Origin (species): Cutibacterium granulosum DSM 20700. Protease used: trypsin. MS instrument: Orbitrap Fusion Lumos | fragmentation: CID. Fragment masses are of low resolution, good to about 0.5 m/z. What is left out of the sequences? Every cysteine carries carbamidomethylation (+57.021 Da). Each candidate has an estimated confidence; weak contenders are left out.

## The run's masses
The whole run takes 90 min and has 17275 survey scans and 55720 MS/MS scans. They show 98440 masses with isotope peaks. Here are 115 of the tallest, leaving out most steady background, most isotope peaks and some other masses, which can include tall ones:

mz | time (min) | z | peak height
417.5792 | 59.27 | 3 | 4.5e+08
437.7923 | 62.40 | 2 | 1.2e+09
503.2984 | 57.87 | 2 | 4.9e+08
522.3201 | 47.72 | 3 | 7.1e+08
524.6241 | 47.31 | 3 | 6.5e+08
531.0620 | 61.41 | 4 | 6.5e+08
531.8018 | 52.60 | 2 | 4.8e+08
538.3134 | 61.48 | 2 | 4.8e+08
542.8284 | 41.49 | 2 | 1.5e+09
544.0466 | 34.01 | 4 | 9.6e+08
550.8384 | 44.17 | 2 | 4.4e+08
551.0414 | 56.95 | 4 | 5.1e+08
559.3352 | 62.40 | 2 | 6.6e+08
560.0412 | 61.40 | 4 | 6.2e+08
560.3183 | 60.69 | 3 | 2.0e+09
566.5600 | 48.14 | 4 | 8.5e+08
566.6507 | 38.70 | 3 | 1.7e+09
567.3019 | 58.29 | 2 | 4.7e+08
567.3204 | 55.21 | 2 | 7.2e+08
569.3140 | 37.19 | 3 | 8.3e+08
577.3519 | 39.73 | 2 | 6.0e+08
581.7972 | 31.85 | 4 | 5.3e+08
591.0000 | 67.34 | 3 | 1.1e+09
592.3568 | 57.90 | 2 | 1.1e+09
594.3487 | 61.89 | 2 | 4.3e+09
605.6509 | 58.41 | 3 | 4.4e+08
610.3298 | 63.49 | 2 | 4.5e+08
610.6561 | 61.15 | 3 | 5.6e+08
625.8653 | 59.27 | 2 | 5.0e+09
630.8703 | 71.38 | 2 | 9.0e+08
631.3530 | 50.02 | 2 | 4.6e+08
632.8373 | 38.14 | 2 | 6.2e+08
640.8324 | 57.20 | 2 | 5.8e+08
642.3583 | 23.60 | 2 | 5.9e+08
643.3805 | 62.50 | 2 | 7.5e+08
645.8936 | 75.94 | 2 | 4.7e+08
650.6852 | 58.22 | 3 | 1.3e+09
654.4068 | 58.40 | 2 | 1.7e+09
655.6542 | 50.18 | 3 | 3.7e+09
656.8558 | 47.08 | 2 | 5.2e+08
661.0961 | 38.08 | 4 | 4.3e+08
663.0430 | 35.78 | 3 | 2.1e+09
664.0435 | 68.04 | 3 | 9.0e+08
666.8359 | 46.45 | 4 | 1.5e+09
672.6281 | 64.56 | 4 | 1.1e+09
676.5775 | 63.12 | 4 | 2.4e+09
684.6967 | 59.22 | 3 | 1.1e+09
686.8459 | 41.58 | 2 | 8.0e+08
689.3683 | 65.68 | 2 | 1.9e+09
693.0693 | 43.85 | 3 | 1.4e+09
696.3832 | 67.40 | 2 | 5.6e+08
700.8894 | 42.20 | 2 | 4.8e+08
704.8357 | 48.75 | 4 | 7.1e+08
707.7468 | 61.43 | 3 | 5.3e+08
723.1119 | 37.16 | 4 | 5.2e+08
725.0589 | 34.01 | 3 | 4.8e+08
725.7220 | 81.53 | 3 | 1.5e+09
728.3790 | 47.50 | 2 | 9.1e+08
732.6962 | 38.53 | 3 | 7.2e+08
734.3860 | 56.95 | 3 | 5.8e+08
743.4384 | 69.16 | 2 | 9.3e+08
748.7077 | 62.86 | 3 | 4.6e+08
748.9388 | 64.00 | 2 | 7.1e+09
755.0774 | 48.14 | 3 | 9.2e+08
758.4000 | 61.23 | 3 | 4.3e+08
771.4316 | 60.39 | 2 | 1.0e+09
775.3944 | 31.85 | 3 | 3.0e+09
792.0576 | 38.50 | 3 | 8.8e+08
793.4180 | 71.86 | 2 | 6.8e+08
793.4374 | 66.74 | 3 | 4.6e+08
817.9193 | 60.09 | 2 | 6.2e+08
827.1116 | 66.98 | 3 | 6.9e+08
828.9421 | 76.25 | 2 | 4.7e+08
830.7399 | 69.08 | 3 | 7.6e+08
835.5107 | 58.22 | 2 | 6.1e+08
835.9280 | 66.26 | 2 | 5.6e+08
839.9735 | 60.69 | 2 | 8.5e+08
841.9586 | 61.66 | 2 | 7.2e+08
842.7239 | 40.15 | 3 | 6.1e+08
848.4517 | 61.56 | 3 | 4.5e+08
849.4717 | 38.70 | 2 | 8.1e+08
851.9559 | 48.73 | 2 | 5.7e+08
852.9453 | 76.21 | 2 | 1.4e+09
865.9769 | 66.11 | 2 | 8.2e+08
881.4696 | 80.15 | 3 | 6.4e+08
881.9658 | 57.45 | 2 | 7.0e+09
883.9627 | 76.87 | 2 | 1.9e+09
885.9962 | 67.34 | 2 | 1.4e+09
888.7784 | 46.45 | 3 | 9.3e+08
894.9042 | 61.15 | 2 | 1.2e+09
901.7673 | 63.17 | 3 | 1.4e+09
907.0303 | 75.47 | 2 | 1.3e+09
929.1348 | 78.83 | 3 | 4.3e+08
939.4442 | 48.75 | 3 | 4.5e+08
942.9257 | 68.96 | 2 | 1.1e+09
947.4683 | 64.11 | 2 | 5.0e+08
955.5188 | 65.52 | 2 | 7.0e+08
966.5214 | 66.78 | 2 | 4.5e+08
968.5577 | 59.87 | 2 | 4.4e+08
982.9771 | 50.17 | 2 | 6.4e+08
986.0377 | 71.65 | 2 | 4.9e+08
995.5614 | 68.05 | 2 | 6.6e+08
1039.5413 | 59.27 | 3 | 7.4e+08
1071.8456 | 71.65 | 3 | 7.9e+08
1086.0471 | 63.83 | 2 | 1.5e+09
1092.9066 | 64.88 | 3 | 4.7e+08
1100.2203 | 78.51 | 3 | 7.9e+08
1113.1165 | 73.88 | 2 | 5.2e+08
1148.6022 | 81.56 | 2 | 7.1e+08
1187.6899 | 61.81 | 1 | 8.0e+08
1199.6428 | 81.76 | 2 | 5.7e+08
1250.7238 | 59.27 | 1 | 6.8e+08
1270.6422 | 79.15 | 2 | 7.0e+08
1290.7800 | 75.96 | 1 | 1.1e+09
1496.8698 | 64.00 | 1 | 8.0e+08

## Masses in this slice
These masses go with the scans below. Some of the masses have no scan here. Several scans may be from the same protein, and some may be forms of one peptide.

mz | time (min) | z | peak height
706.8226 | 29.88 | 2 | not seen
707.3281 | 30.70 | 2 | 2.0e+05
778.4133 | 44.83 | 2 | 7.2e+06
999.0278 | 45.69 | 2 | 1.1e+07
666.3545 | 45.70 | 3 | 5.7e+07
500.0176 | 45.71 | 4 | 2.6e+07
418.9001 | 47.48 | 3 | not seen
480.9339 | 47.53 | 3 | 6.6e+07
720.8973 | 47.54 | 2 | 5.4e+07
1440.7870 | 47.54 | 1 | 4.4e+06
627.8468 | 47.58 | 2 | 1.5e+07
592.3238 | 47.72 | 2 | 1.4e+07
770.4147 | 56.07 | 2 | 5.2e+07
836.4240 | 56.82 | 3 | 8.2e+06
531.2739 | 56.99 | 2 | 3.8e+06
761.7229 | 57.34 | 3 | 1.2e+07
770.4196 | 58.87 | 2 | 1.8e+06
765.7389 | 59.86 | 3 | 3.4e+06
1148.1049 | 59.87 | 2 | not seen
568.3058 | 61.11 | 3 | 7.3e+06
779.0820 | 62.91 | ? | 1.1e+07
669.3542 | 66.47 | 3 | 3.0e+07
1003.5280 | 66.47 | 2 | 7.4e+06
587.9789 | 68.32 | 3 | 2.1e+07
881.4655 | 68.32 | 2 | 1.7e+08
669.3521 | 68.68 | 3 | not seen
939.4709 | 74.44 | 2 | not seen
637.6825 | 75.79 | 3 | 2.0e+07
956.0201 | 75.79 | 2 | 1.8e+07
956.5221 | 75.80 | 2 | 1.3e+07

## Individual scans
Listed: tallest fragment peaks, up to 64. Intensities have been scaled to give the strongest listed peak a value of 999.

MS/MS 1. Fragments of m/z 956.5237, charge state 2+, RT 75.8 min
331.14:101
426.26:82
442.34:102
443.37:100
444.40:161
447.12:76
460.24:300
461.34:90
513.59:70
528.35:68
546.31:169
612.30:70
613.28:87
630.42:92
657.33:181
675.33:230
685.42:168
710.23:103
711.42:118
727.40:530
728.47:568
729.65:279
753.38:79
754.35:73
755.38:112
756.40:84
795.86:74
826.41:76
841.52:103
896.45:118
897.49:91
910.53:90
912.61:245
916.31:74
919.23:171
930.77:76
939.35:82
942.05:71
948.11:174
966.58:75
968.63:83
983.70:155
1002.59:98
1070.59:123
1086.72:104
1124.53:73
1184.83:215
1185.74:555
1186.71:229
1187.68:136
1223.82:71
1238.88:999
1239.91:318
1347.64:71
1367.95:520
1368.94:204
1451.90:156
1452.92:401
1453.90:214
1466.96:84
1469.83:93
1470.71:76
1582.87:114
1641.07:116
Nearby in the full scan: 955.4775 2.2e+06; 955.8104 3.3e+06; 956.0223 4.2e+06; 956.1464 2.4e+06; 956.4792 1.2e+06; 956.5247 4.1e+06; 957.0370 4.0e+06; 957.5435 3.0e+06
Assignment: RDVAVADVVAQVLDEVRG isolated at M+1 (very high, 99%)
Identified fragments:
y3	331.14
y4	460.24
y11	1184.83
y14	1469.83
b4	442.34
b6	612.30
b7	727.40
b8	826.41
b11	1124.53
b12	1223.82
b14	1451.90
y14-NH3	1452.92
b7-NH3	710.23
a5	513.59
y9-H2O or a10	968.63
y4 iso1	461.34
y14-NH3 iso1	1453.90
y14 iso1	1470.71

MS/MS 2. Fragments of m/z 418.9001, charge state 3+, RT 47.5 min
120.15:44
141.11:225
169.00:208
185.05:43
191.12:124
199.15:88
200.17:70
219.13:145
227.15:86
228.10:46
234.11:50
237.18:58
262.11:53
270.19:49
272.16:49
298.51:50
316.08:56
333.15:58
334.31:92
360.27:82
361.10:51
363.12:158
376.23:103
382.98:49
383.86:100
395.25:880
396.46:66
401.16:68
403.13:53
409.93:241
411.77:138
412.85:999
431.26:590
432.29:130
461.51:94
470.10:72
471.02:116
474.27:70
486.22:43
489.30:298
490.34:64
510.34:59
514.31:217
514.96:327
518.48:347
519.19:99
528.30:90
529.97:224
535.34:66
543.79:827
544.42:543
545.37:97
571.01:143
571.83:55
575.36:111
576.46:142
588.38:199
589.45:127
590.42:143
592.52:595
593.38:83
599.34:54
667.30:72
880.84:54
Assignment: APFDVHVLATGK (very high, 99%)
Identified fragments:
y4	376.23
y5	489.30
y6	588.38
y8 2+	412.85
y10 2+	543.79
y11 2+	592.52
y11 3+	395.25
b2	169.00
b3	316.08
b4	431.26
b6	667.30
b6 2+	334.31
b7 2+	383.86
a2	141.11
y7 2+ or y10 3+	363.12
imm(F)	120.15
b4 iso1	432.29
y5 iso1	490.34

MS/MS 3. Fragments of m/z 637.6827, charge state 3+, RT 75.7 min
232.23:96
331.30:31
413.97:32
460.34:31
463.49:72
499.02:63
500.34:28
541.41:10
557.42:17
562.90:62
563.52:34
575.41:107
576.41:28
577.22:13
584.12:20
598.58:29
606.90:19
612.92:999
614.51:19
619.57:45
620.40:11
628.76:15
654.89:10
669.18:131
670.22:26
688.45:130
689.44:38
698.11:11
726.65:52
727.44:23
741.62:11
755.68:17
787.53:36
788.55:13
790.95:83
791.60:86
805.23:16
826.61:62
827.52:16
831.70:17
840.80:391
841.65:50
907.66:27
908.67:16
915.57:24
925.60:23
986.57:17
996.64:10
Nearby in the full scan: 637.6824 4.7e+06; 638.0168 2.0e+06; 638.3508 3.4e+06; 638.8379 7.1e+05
Assignment: RDVAVADVVAQVLDEVRG (very high, 99%)
Identified fragments:
y2	232.23
y3	331.30
y4	460.34
y5	575.41
y6	688.45
y7	787.53
y8	915.57
y9	986.57
b8	826.61
b8 2+	413.97
b9	925.60
b9 2+	463.49
b10	996.64
b10 2+	499.02
b11 2+	562.90
b13 2+	669.18
b15 2+	790.95
b16 2+	840.80
b9-H2O	907.66
y5 iso1	576.41
y6 iso1	689.44
y7 iso1	788.55
b8 iso1	827.52
b9-H2O iso1	908.67

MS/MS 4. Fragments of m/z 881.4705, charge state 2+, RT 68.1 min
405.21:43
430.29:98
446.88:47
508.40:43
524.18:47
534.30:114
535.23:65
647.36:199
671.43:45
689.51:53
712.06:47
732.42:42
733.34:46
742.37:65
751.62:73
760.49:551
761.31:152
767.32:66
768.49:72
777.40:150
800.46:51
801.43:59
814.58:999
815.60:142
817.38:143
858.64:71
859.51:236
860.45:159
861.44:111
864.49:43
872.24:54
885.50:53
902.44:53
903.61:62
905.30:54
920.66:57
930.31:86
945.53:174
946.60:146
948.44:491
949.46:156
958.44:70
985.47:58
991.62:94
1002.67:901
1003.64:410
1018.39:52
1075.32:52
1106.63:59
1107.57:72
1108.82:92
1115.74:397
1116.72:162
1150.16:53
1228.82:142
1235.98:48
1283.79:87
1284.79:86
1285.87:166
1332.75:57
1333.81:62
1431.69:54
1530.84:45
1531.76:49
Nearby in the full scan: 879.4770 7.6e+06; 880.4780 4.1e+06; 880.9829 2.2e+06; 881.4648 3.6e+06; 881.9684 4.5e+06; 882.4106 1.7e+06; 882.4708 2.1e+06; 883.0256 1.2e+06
Assignment: FADAEILGMPTSVVVGR (high, 90%)
Identified fragments:
y4	430.29
y8	814.58
y9	945.53
y10	1002.67
y11	1115.74
y12	1228.82
b4	405.21
b5	534.30
b6	647.36
b7	760.49
b8	817.38
b9	948.44
b13	1332.75
b14	1431.69
b15	1530.84
b7-H2O	742.37
b8-NH3	800.46
a7	732.42
b7 iso1	761.31
y8 iso1	815.60
b9 iso1	949.46
y10 iso1	1003.64
y11 iso1	1116.72
b15 iso1	1531.76

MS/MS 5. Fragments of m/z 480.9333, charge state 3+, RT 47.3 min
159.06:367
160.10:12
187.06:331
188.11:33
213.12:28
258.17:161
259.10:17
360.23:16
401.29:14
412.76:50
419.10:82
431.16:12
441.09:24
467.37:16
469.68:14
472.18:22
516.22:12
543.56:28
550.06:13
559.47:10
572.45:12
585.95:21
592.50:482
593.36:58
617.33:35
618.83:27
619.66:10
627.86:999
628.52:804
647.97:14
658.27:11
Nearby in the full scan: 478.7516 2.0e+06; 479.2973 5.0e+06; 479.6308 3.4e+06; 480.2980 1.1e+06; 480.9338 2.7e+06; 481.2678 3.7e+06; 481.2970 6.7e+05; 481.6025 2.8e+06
Compared with scan 2, the neutral mass is about 186.10 Da heavier. The peaks in common include scan 2's y8 2+ and y11 2+. Shifted by that mass: that scan's b4 to 617.33 (b6 here).
Assignment: SVAPFDVHVLATGK (high, 90%)
Identified fragments:
y8 2+	412.76
y11 2+	592.50
y12 2+	627.86
y12 3+	419.10
b2	187.06
b3	258.17
b6	617.33
y5-NH3	472.18
y12-H2O 2+	618.83
a2	159.06

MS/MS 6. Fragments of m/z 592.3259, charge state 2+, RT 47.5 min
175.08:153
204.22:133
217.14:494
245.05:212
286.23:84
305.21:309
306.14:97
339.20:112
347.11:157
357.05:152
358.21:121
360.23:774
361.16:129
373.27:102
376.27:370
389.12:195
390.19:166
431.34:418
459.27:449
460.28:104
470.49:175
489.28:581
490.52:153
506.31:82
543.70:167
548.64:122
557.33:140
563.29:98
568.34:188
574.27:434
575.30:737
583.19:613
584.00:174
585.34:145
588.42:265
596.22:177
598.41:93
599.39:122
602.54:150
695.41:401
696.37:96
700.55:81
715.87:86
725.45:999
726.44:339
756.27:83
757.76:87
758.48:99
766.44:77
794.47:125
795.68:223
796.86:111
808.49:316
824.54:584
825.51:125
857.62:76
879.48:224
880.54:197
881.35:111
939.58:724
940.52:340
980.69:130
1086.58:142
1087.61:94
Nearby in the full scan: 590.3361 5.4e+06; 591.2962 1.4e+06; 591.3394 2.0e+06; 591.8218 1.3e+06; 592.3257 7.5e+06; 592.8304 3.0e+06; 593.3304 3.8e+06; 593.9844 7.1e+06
Relative to scan 2, the neutral mass is about 71.04 Da lighter. The peaks in common include scan 2's y4, y5 and y6. Shifted by that mass: that scan's b4 to 360.23 (b3 here), b6 to 596.22 (b5 here).
Assignment: PFDVHVLATGK (very high, 99%)
Identified fragments:
y2	204.22
y3	305.21
y4	376.27
y5	489.28
y6	588.42
y7	725.45
y8	824.54
y9	939.58
y9 2+	470.49
y10	1086.58
b3	360.23
b4	459.27
b5	596.22
b6	695.41
b7	808.49
b8	879.48
b9	980.69
a2	217.14
a5	568.34
b2 or y5 2+	245.05
p-H2O 2+	583.19
b3 iso1	361.16
b4 iso1	460.28
b6 iso1	696.37
y7 iso1	726.44
y8 iso1	825.51
y9 iso1	940.52
y10 iso1	1087.61

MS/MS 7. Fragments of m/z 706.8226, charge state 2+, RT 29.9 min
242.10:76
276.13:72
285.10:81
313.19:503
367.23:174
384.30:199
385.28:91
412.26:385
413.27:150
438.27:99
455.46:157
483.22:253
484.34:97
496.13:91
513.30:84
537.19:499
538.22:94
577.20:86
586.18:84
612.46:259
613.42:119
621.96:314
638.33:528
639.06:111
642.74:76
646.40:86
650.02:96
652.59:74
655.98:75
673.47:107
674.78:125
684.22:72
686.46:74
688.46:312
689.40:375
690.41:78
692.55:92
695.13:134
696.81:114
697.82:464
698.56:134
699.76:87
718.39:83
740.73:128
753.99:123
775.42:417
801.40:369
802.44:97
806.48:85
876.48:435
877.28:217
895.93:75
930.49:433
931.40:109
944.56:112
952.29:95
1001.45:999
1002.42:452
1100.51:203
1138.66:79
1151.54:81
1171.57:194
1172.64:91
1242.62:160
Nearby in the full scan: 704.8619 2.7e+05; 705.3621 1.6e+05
Assignment: AVAAVAEYTCDDK (very high, 99%)
Identified fragments:
y4	537.19
y5	638.33
y6	801.40
y7	930.49
y8	1001.45
y9	1100.51
y10	1171.57
y11	1242.62
y11 2+	621.96
b3	242.10
b4	313.19
b5	412.26
b6	483.22
b7	612.46
b8	775.42
b9	876.48
b11	1151.54
a5	384.30
p-H2O 2+	697.82
b5 iso1	413.27
b6 iso1	484.34
y4 iso1	538.22
b7 iso1	613.42
y6 iso1	802.44
b9 iso1	877.28
y7 iso1	931.40
y8 iso1	1002.42
y10 iso1	1172.64

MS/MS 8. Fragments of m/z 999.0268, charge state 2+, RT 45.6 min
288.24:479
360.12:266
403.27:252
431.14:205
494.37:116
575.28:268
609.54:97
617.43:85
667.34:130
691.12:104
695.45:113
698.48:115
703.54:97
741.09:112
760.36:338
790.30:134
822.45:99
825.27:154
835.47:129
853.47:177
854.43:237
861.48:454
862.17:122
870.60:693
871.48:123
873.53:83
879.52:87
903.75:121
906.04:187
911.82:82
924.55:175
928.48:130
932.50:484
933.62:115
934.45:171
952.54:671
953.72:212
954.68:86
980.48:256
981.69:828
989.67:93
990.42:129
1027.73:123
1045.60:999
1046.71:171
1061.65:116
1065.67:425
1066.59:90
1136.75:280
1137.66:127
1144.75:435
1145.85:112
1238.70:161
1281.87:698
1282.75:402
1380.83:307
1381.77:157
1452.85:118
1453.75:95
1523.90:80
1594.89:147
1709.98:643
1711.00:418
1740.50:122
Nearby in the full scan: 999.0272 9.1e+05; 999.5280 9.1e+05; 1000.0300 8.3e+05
Compared with scan 5, the neutral mass is about 556.26 Da heavier. The peaks in common include that scan's b6. Moved by the same mass, divided by the ion's charge: scan 5's y8 2+ to 691.12 (y13 2+ here), y11 2+ to 870.60 (y16 2+ here), y12 2+ to 906.04 (y17 2+ here).
Assignment: SVAPFDVHVLATGKGDDIR (very high, 99%)
Identified fragments:
y2	288.24
y3	403.27
y5	575.28
y6	703.54
y7	760.36
y8	861.48
y9	932.50
y10	1045.60
y11	1144.75
y12	1281.87
y13	1380.83
y13 2+	691.12
y16 2+	870.60
y17 2+	906.04
b6	617.43
b8	853.47
b9	952.54
b10	1065.67
b11	1136.75
b16	1594.89
b17	1709.98
b7-H2O	698.48
b8-H2O	835.47
b9-H2O	934.45
a9	924.55
y9 iso1	933.62
b9 iso1	953.72
y10 iso1	1046.71
b10 iso1	1066.59
b11 iso1	1137.66
y11 iso1	1145.85
y12 iso1	1282.75
y13 iso1	1381.77
b17 iso1	1711.00

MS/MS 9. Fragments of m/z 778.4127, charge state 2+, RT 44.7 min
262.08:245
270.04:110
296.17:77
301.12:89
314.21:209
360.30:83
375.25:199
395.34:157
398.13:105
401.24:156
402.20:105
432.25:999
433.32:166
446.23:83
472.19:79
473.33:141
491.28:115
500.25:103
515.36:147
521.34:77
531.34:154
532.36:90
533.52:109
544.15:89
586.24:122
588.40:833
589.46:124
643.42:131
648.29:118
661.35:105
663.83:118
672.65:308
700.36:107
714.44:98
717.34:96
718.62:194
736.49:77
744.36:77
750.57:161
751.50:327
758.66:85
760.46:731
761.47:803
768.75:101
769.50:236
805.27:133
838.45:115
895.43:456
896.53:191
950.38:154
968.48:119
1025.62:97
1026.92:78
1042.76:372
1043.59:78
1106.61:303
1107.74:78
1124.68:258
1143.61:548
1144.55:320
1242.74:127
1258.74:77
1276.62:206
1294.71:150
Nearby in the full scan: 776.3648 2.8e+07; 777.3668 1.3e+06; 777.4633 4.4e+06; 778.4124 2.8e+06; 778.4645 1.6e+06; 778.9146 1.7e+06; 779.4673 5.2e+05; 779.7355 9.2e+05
Assignment: LVTVTM(+15.99)GSYGVGISR (very high, 99%)
Identified fragments:
y2	262.08
y3	375.25
y4	432.25
y5	531.34
y6	588.40
y7	751.50
y8	838.45
y9	895.43
y10	1042.76
y11	1143.61
y12	1242.74
y13 2+	672.65
b3	314.21
b6	661.35
b9	968.48
b10	1025.62
b11	1124.68
b13	1294.71
b3-H2O	296.17
b4-H2O	395.34
b6-H2O	643.42
b7-H2O	700.36
b11-H2O	1106.61
b13-H2O	1276.62
p-H2O 2+	769.50
y4 iso1	433.32
y6 iso1	589.46
y9 iso1	896.53
y10 iso1	1043.59
b11-H2O iso1	1107.74
y11 iso1	1144.55

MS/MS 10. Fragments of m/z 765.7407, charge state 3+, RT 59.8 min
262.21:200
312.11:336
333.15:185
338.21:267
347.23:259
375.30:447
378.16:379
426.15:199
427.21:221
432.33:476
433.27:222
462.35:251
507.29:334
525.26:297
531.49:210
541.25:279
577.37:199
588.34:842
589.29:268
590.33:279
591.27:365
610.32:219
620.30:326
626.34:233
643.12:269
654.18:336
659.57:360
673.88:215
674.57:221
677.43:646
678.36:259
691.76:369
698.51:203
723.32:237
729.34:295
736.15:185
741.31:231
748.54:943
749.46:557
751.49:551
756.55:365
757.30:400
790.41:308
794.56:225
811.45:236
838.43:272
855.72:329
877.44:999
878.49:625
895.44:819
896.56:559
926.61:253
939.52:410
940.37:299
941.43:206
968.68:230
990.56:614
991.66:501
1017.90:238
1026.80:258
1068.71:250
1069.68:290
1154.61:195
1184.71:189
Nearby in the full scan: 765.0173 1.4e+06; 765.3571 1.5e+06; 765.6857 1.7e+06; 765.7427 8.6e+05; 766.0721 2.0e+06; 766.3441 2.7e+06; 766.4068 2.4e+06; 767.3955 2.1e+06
Against scan 9, this peptide measures about 739.39 Da heavier. The peaks in common include that scan's y2, y3, y4, y5, y6, y7, y8 and y9.
Assignment: VLDQN(+0.98)GKLVTVTMGSYGVGISR (high, 85%); VLDQ(+0.98)NGKLVTVTMGSYGVGISR (very low, 10%)
The doubt is over which residue is modified.
Identified fragments (best match):
y2	262.21
y3	375.30
y4	432.33
y5	531.49
y6	588.34
y7	751.49
y8	838.43
y9	895.44
b7	756.55
b9	968.68
b10	1069.68
b14 2+	729.34
b20 2+	1017.90
b6-H2O	610.32
y6 iso1	589.29
y9 iso1	896.56

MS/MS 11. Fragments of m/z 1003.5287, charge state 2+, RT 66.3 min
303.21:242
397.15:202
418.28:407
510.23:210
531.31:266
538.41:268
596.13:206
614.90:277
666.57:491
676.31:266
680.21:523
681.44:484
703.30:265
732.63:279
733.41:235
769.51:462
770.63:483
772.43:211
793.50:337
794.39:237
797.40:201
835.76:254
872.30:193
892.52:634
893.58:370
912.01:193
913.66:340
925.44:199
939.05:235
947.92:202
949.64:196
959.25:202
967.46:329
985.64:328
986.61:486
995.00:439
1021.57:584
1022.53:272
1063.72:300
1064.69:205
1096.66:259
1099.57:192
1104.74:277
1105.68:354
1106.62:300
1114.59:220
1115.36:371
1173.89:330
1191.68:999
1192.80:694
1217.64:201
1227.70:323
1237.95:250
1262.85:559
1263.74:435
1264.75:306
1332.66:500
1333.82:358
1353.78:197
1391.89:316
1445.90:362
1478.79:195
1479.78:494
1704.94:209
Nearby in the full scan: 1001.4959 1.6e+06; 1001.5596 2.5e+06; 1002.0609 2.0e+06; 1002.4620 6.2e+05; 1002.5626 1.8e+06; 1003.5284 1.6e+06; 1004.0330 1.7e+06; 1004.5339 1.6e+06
Assignment: IATELSEAGLEVLFDDRK (very high, 99%)
Identified fragments:
y2	303.21
y3	418.28
y6	793.50
y7	892.52
y8	1021.57
y10	1191.68
y11	1262.85
y12	1391.89
y13	1478.79
b10	985.64
b11	1114.59
b4-H2O	397.15
b5-H2O	510.23
b8-H2O	797.40
b11-H2O	1096.66
y7 iso1	893.58
y8 iso1	1022.53
y10 iso1	1192.80
y11 iso1	1263.74

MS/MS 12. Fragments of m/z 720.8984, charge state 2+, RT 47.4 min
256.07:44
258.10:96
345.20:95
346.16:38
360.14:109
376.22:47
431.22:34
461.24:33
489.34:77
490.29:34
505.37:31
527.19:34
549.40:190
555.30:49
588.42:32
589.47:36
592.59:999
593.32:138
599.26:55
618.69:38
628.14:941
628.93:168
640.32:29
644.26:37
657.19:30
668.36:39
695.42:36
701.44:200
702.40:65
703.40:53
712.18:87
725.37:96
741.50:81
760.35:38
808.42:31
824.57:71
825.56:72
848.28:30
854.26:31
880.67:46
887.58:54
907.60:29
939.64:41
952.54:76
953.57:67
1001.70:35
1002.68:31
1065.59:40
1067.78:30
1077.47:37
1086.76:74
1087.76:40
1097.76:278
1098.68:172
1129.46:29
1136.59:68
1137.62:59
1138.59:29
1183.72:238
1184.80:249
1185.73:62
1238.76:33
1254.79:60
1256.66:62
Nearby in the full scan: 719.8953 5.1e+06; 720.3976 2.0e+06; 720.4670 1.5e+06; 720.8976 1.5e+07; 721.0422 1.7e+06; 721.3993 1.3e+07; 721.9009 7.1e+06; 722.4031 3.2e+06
The same neutral mass as scan 5, at another charge and at about the same time. The peaks in common include scan 5's b3, y11 2+ and y12 2+.
Assignment: SVAPFDVHVLATGK (very high, 99%)
Identified fragments:
y4	376.22
y5	489.34
y6	588.42
y7	725.37
y8	824.57
y9	939.64
y10	1086.76
y11	1183.72
y11 2+	592.59
y12	1254.79
y12 2+	628.14
b3	258.10
b9	952.54
b10	1065.59
b11	1136.59
b6-H2O	599.26
p-H2O 2+	712.18
y5 iso1	490.29
y10 iso1	1087.76
b11 iso1	1137.62

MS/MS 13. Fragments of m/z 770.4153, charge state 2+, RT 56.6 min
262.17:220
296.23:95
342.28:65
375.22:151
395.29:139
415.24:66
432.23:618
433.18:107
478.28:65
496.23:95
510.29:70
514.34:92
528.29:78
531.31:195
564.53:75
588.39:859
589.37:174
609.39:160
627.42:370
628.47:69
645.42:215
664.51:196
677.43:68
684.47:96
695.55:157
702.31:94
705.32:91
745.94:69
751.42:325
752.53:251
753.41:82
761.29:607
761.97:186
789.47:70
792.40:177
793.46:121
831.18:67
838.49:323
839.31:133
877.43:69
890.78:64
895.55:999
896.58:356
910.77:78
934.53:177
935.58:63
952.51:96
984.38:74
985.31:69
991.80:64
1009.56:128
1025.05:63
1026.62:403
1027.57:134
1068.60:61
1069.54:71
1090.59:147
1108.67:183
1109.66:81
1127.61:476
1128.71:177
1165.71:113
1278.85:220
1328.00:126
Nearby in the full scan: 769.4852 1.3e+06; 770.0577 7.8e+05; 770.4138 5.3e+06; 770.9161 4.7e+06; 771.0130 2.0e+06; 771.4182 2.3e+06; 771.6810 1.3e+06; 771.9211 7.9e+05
Relative to scan 9, the neutral mass is about 15.99 Da lighter. Shared peaks include scan 9's y2, y3, y4, y5, y6, y7, y8 and y9. Shifted by that mass: that scan's b6 to 645.42, b9 to 952.51, b10 to 1009.56, b11 to 1108.67, b13 to 1278.85.
Assignment: LVTVTMGSYGVGISR (very high, 99%)
Identified fragments:
y2	262.17
y3	375.22
y4	432.23
y5	531.31
y6	588.39
y7	751.42
y8	838.49
y9	895.55
y10	1026.62
y11	1127.61
y11 2+	564.53
y13 2+	664.51
b5	514.34
b6	645.42
b7	702.31
b8	789.47
b9	952.51
b10	1009.56
b11	1108.67
b12	1165.71
b13	1278.85
y4-NH3	415.24
y9-H2O	877.43
b3-H2O	296.23
b4-H2O	395.29
b6-H2O	627.42
b7-H2O	684.47
b9-H2O	934.53
b11-H2O	1090.59
p-H2O 2+	761.29
y4 iso1	433.18
y6 iso1	589.37
b6-H2O iso1	628.47
y8 iso1	839.31
y9 iso1	896.58
b9-H2O iso1	935.58
y10 iso1	1027.57
b11 iso1	1109.66
y11 iso1	1128.71

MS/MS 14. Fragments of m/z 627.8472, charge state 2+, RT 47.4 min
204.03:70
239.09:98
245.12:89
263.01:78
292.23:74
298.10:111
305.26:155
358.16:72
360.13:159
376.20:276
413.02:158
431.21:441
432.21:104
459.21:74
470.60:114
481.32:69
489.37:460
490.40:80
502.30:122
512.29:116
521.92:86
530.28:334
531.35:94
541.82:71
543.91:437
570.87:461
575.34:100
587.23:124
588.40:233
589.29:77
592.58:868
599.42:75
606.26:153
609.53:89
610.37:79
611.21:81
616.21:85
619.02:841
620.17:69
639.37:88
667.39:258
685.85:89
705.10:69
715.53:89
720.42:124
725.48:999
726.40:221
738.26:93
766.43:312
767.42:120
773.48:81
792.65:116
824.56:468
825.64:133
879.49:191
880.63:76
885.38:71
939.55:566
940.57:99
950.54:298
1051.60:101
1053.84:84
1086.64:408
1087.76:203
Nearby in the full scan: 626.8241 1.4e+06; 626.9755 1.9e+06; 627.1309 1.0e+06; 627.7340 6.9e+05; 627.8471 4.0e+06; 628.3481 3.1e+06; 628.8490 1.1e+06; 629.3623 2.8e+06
The same neutral mass as scan 2, in a different charge state and at about the same time. Shared peaks include scan 2's b4, b6, y4, y5, y6, y8 2+, y10 2+ and y11 2+.
Assignment: APFDVHVLATGK (very high, 99%)
Identified fragments:
y2	204.03
y3	305.26
y4	376.20
y5	489.37
y6	588.40
y7	725.48
y8	824.56
y8 2+	413.02
y9	939.55
y9 2+	470.60
y10	1086.64
y10 2+	543.91
y11 2+	592.58
b4	431.21
b5	530.28
b6	667.39
b7	766.43
b8	879.49
b9	950.54
b10	1051.60
y4-H2O	358.16
b3-H2O	298.10
b5-H2O	512.29
a5	502.30
a6	639.37
p-H2O 2+	619.02
b4 iso1	432.21
y5 iso1	490.40
b5 iso1	531.35
y6 iso1	589.29
y7 iso1	726.40
b7 iso1	767.42
y8 iso1	825.64
b8 iso1	880.63
y9 iso1	940.57
y10 iso1	1087.76

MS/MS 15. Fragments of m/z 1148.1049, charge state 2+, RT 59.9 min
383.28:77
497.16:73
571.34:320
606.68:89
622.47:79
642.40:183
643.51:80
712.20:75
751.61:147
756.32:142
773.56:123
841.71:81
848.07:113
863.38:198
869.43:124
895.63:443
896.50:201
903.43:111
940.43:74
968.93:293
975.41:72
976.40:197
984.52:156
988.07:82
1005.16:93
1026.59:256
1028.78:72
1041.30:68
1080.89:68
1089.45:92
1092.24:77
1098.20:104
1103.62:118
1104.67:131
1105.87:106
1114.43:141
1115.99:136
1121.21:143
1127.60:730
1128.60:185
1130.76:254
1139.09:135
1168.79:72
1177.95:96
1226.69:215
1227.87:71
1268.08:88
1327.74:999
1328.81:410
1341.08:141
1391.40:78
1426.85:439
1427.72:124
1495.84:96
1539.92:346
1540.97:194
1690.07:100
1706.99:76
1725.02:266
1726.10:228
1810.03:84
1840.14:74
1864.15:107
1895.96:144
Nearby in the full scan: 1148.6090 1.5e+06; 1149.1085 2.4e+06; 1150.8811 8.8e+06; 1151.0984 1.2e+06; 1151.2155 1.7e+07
Same neutral mass as scan 10, in a different charge state and at about the same time. Shared peaks include that scan's b7, y7 and y9.
Assignment: VLDQN(+0.98)GKLVTVTMGSYGVGISR (high, 95%)
Identified fragments:
y7	751.61
y9	895.63
y10	1026.59
y11	1127.60
y12	1226.69
y13	1327.74
y14	1426.85
y15	1539.92
y17	1725.02
y17 2+	863.38
y18	1840.14
y19 2+	984.52
b5	571.34
b7	756.32
b8	869.43
b11	1168.79
b18	1864.15
y17-H2O	1706.99
p-H2O 2+	1139.09
y9 iso1	896.50
y11 iso1	1128.60
y12 iso1	1227.87
y13 iso1	1328.81
y14 iso1	1427.72
y15 iso1	1540.97
y17 iso1	1726.10

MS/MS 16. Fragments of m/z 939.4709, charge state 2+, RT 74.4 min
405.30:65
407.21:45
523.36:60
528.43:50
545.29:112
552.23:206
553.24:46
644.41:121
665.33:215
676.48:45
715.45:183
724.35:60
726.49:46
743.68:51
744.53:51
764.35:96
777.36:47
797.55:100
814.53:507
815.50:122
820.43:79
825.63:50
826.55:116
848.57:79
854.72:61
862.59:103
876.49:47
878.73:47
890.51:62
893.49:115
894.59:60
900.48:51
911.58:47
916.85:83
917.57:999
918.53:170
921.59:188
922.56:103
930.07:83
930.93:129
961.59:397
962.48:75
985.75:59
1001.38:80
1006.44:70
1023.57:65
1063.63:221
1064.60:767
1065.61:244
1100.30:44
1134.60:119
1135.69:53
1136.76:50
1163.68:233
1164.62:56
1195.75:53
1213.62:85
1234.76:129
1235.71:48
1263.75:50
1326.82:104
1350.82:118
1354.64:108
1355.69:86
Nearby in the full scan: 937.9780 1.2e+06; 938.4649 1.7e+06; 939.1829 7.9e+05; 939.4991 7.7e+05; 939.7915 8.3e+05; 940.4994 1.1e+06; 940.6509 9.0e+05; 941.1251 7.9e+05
Against scan 11, this peptide measures about 128.12 Da lighter. Shifted by that mass: scan 11's y6 to 665.33 (y5 here), y7 to 764.35 (y6 here), y8 to 893.49 (y7 here), y10 to 1063.63 (y9 here), y11 to 1134.60 (y10 here).
Assignment: IATELSEAGLEVLFDDR (high, 90%)
Identified fragments:
y3	405.30
y4	552.23
y5	665.33
y6	764.35
y7	893.49
y9	1063.63
y10	1134.60
y11	1263.75
y12	1350.82
b5	528.43
b8	815.50
b12	1213.62
b13	1326.82
y7-NH3	876.49
b7-H2O	726.49
b12-H2O	1195.75
y4 iso1	553.24
y7 iso1	894.59
y10 iso1	1135.69

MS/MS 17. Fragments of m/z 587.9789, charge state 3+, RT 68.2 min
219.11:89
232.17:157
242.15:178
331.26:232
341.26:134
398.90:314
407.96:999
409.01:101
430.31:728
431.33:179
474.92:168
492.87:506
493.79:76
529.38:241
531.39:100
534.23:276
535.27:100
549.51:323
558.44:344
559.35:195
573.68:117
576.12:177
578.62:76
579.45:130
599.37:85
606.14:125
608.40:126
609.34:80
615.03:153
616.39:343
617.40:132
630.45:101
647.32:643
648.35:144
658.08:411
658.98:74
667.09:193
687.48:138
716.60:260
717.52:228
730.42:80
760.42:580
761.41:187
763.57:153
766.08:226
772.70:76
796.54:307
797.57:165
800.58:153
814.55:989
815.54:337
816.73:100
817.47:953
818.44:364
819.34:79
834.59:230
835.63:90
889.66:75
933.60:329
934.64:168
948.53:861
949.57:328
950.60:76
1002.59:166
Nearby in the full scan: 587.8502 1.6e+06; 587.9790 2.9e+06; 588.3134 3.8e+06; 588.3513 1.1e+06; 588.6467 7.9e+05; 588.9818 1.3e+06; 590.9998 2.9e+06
Same neutral mass as scan 4, at another charge and at about the same time. The peaks in common include scan 4's b5, b6, b7, b8, b9, y4, y8 and y10.
Assignment: FADAEILGMPTSVVVGR (very high, 99%)
Identified fragments:
y2	232.17
y3	331.26
y4	430.31
y5	529.38
y6	616.39
y8	814.55
y8 2+	407.96
y10	1002.59
y11 2+	558.44
y12 2+	615.03
y15 2+	772.70
b2	219.11
b5	534.23
b6	647.32
b7	760.42
b8	817.47
b9	948.53
b9 2+	474.92
b13 2+	667.09
b14 2+	716.60
b15 2+	766.08
y6-NH3	599.37
y15-H2O 2+	763.57
b12-H2O 2+	608.40
b13-H2O 2+	658.08
y4 iso1	431.33
b5 iso1	535.27
b6 iso1	648.35
b7 iso1	761.41
y8 iso1	815.54
b8 iso1	818.44
b9 iso1	949.57

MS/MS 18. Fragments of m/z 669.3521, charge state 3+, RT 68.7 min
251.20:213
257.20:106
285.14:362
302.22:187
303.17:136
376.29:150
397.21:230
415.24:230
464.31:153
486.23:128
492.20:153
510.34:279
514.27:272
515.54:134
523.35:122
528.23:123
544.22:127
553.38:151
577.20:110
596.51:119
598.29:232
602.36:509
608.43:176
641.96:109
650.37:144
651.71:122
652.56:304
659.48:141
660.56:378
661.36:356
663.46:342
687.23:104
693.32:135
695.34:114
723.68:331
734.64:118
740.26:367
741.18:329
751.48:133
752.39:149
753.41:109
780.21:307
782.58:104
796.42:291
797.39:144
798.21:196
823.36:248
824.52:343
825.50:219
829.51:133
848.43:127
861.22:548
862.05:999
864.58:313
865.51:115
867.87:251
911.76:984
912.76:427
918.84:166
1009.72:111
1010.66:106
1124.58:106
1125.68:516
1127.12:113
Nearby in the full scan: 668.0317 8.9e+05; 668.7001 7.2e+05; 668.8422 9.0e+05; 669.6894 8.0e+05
Assignment: IATELSEAGLEVLFDDRK (high, 90%)
Identified fragments:
y10 2+	596.51
y13 2+	740.26
y14 2+	796.42
y15 2+	861.22
y16 2+	911.76
b4	415.24
b5	528.23
y2-H2O	285.14
b5-H2O	510.34
b4-H2O or y6 2+	397.21
p-H2O 3+	663.46

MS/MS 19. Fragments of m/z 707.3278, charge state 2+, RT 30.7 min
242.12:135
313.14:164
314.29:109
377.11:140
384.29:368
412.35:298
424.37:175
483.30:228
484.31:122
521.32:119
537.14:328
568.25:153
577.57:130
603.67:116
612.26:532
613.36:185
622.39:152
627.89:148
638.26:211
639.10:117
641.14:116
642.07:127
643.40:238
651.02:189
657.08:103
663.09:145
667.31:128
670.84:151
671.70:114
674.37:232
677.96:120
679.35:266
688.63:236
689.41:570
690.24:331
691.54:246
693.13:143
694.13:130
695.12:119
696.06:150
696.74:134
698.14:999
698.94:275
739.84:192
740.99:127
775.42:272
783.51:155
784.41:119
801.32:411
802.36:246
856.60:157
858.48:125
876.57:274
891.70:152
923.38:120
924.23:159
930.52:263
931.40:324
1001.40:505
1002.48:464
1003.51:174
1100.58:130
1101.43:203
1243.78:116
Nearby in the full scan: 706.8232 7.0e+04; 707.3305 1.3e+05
Assignment: AVAAVAEYTCDDK isolated at M+1 (very high, 99%)
Identified fragments:
y3	377.11
y4	537.14
y5	638.26
y6	801.32
y8	1001.40
y9	1100.58
b3	242.12
b4	313.14
b5	412.35
b6	483.30
b7	612.26
b8	775.42
b9	876.57
b9-H2O	858.48
a5	384.29
p-H2O 2+	698.14
b7 iso1	613.36
y5 iso1	639.10
y6 iso1	802.36

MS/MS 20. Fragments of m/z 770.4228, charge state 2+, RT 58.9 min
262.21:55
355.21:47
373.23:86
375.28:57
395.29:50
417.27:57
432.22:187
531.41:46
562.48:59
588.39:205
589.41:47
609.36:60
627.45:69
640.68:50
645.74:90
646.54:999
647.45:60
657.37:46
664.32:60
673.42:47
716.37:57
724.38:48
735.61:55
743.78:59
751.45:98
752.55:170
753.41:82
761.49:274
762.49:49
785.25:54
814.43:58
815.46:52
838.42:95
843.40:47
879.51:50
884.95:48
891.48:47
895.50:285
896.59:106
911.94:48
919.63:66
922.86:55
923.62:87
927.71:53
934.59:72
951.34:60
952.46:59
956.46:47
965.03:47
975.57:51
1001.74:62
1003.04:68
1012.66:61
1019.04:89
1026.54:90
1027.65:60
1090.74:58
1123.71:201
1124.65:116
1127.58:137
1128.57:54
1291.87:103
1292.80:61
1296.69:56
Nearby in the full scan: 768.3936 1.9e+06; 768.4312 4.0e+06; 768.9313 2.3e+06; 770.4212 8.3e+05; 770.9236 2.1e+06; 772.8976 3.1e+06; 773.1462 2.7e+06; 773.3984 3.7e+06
Same precursor as scan 13, but 2 min later. The peaks in common include that scan's y4, y5, y6, y7, y8, y9, y10 and y11.
Assignment: LVTVTMGSYGVGISR (high, 90%)
Identified fragments:
y2	262.21
y3	375.28
y4	432.22
y5	531.41
y6	588.39
y7	751.45
y8	838.42
y9	895.50
y10	1026.54
y11	1127.58
b4-H2O	395.29
b6-H2O	627.45
b9-H2O	934.59
b11-H2O	1090.74
y6 iso1	589.41
y9 iso1	896.59
y10 iso1	1027.65
y11 iso1	1128.57

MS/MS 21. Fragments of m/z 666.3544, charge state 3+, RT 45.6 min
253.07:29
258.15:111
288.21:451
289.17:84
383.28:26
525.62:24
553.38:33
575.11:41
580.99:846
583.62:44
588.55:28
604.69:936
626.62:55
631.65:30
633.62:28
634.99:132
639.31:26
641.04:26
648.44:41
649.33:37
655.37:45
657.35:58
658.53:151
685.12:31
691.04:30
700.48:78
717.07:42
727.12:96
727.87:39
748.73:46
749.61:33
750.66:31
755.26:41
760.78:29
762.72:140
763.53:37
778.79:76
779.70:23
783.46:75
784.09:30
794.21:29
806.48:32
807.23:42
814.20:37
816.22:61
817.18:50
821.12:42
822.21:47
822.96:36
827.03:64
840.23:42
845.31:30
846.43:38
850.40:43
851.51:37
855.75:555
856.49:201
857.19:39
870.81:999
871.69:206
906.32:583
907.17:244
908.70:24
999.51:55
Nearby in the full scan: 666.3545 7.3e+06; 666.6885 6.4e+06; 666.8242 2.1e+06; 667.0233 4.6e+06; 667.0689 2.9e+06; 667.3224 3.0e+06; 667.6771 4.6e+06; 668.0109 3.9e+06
Same neutral mass as scan 8, in a different charge state and at about the same time. The peaks in common include scan 8's y2, y13 2+, y16 2+ and y17 2+.
Assignment: SVAPFDVHVLATGKGDDIR (very high, 98%)
Identified fragments:
y2	288.21
y13 2+	691.04
y16 2+	870.81
y16 3+	580.99
y17 2+	906.32
y17 3+	604.69
b3	258.15
b17 2+	855.75

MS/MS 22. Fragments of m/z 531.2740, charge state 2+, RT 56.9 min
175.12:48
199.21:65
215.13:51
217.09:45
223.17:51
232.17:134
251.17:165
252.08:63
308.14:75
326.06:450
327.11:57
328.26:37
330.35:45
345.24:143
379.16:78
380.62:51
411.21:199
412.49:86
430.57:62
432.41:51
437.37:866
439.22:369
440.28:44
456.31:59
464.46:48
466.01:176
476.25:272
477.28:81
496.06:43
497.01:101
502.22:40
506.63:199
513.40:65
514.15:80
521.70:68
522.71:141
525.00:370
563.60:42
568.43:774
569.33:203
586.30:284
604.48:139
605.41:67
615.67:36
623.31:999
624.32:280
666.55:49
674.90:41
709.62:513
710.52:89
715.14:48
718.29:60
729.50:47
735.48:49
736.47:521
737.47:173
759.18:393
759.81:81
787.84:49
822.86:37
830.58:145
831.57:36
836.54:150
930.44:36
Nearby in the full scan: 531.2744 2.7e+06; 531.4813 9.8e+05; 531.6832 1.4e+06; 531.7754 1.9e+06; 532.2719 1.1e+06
Assignment: MGHIFMLGR (very high, 99%)
Identified fragments:
y1	175.12
y2	232.17
y3	345.24
y4	476.25
y5	623.31
y6	736.47
y7 2+	437.37
y8	930.44
y8 2+	466.01
b3	326.06
b4	439.22
b5	586.30
y2-NH3	215.13
b3-H2O	308.14
a4	411.21
b4 iso1	440.28
y4 iso1	477.28
y5 iso1	624.32
y6 iso1	737.47

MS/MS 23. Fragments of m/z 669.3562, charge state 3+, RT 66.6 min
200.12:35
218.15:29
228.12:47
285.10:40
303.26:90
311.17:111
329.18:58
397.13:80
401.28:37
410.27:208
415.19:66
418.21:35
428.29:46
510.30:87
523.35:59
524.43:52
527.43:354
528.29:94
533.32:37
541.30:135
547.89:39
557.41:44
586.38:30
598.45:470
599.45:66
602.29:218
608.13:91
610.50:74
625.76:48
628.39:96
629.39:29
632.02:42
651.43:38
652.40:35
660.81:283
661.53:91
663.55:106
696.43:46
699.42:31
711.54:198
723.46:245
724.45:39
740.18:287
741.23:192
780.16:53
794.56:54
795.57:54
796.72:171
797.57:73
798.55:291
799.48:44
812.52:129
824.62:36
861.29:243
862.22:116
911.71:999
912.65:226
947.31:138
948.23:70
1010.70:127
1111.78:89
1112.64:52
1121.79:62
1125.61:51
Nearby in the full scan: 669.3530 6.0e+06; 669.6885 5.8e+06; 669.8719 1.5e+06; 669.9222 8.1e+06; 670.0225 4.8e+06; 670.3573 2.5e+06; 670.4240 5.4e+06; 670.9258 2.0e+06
Same precursor as scan 18, but 2 min earlier. Recurring here: that scan's b4, y13 2+, y14 2+, y15 2+ and y16 2+.
Assignment: IATELSEAGLEVLFDDRK (very high, 99%)
Identified fragments:
y2	303.26
y3	418.21
y4	533.32
y12 2+	696.43
y13 2+	740.18
y14 2+	796.72
y15 2+	861.29
y16 2+	911.71
y16 3+	608.13
y17 2+	947.31
b4	415.19
y2-H2O	285.10
y3-NH3	401.28
b5-H2O	510.30
b12-H2O 2+	598.45
p-H2O 3+	663.55

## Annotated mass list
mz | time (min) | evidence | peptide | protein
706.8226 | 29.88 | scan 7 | AVAAVAEYTCDDK | proS
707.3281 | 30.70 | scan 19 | AVAAVAEYTCDDK isolated at M+1 | proS
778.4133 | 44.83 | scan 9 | LVTVTM(+15.99)GSYGVGISR | proS
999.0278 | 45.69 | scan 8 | SVAPFDVHVLATGKGDDIR | proS
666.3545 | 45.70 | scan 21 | SVAPFDVHVLATGKGDDIR | proS
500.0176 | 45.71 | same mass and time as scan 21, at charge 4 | SVAPFDVHVLATGKGDDIR | proS
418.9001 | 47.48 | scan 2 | APFDVHVLATGK | proS
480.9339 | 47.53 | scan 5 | SVAPFDVHVLATGK | proS
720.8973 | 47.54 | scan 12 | SVAPFDVHVLATGK | proS
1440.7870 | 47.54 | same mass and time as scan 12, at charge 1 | SVAPFDVHVLATGK | proS
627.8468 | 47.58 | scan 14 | APFDVHVLATGK | proS
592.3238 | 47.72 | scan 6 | PFDVHVLATGK | proS
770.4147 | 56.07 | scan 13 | LVTVTMGSYGVGISR | proS
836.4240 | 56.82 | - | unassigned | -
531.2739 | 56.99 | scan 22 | MGHIFMLGR | proS
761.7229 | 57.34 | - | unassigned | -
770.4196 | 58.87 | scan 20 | LVTVTMGSYGVGISR | proS
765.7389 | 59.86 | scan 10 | VLDQN(+0.98)GKLVTVTMGSYGVGISR (site uncertain) | proS
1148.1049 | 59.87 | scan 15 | VLDQN(+0.98)GKLVTVTMGSYGVGISR | proS
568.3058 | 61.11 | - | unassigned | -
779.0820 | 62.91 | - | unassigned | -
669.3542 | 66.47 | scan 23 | IATELSEAGLEVLFDDRK | proS
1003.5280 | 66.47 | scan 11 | IATELSEAGLEVLFDDRK | proS
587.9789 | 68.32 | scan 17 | FADAEILGMPTSVVVGR | proS
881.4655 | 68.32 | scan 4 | FADAEILGMPTSVVVGR | proS
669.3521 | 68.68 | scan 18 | IATELSEAGLEVLFDDRK | proS
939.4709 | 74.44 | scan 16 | IATELSEAGLEVLFDDR | proS
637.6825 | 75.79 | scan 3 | RDVAVADVVAQVLDEVRG | proS
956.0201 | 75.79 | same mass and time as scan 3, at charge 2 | RDVAVADVVAQVLDEVRG | proS
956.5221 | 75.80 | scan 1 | RDVAVADVVAQVLDEVRG isolated at M+1 | proS

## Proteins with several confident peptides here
- Scans 1, 2, 3, 4, 5, 6, 7, 8, 9, 10, 11, 12, 13, 14, 15, 16, 17, 18, 19, 20, 21, 22 and 23: 12 peptides of Proline--tRNA ligase (proS, U1F940). These scans cover residues 427-435, 445-479, 486-504, 510-527, 534-550 and 568-585 of its 585 residues.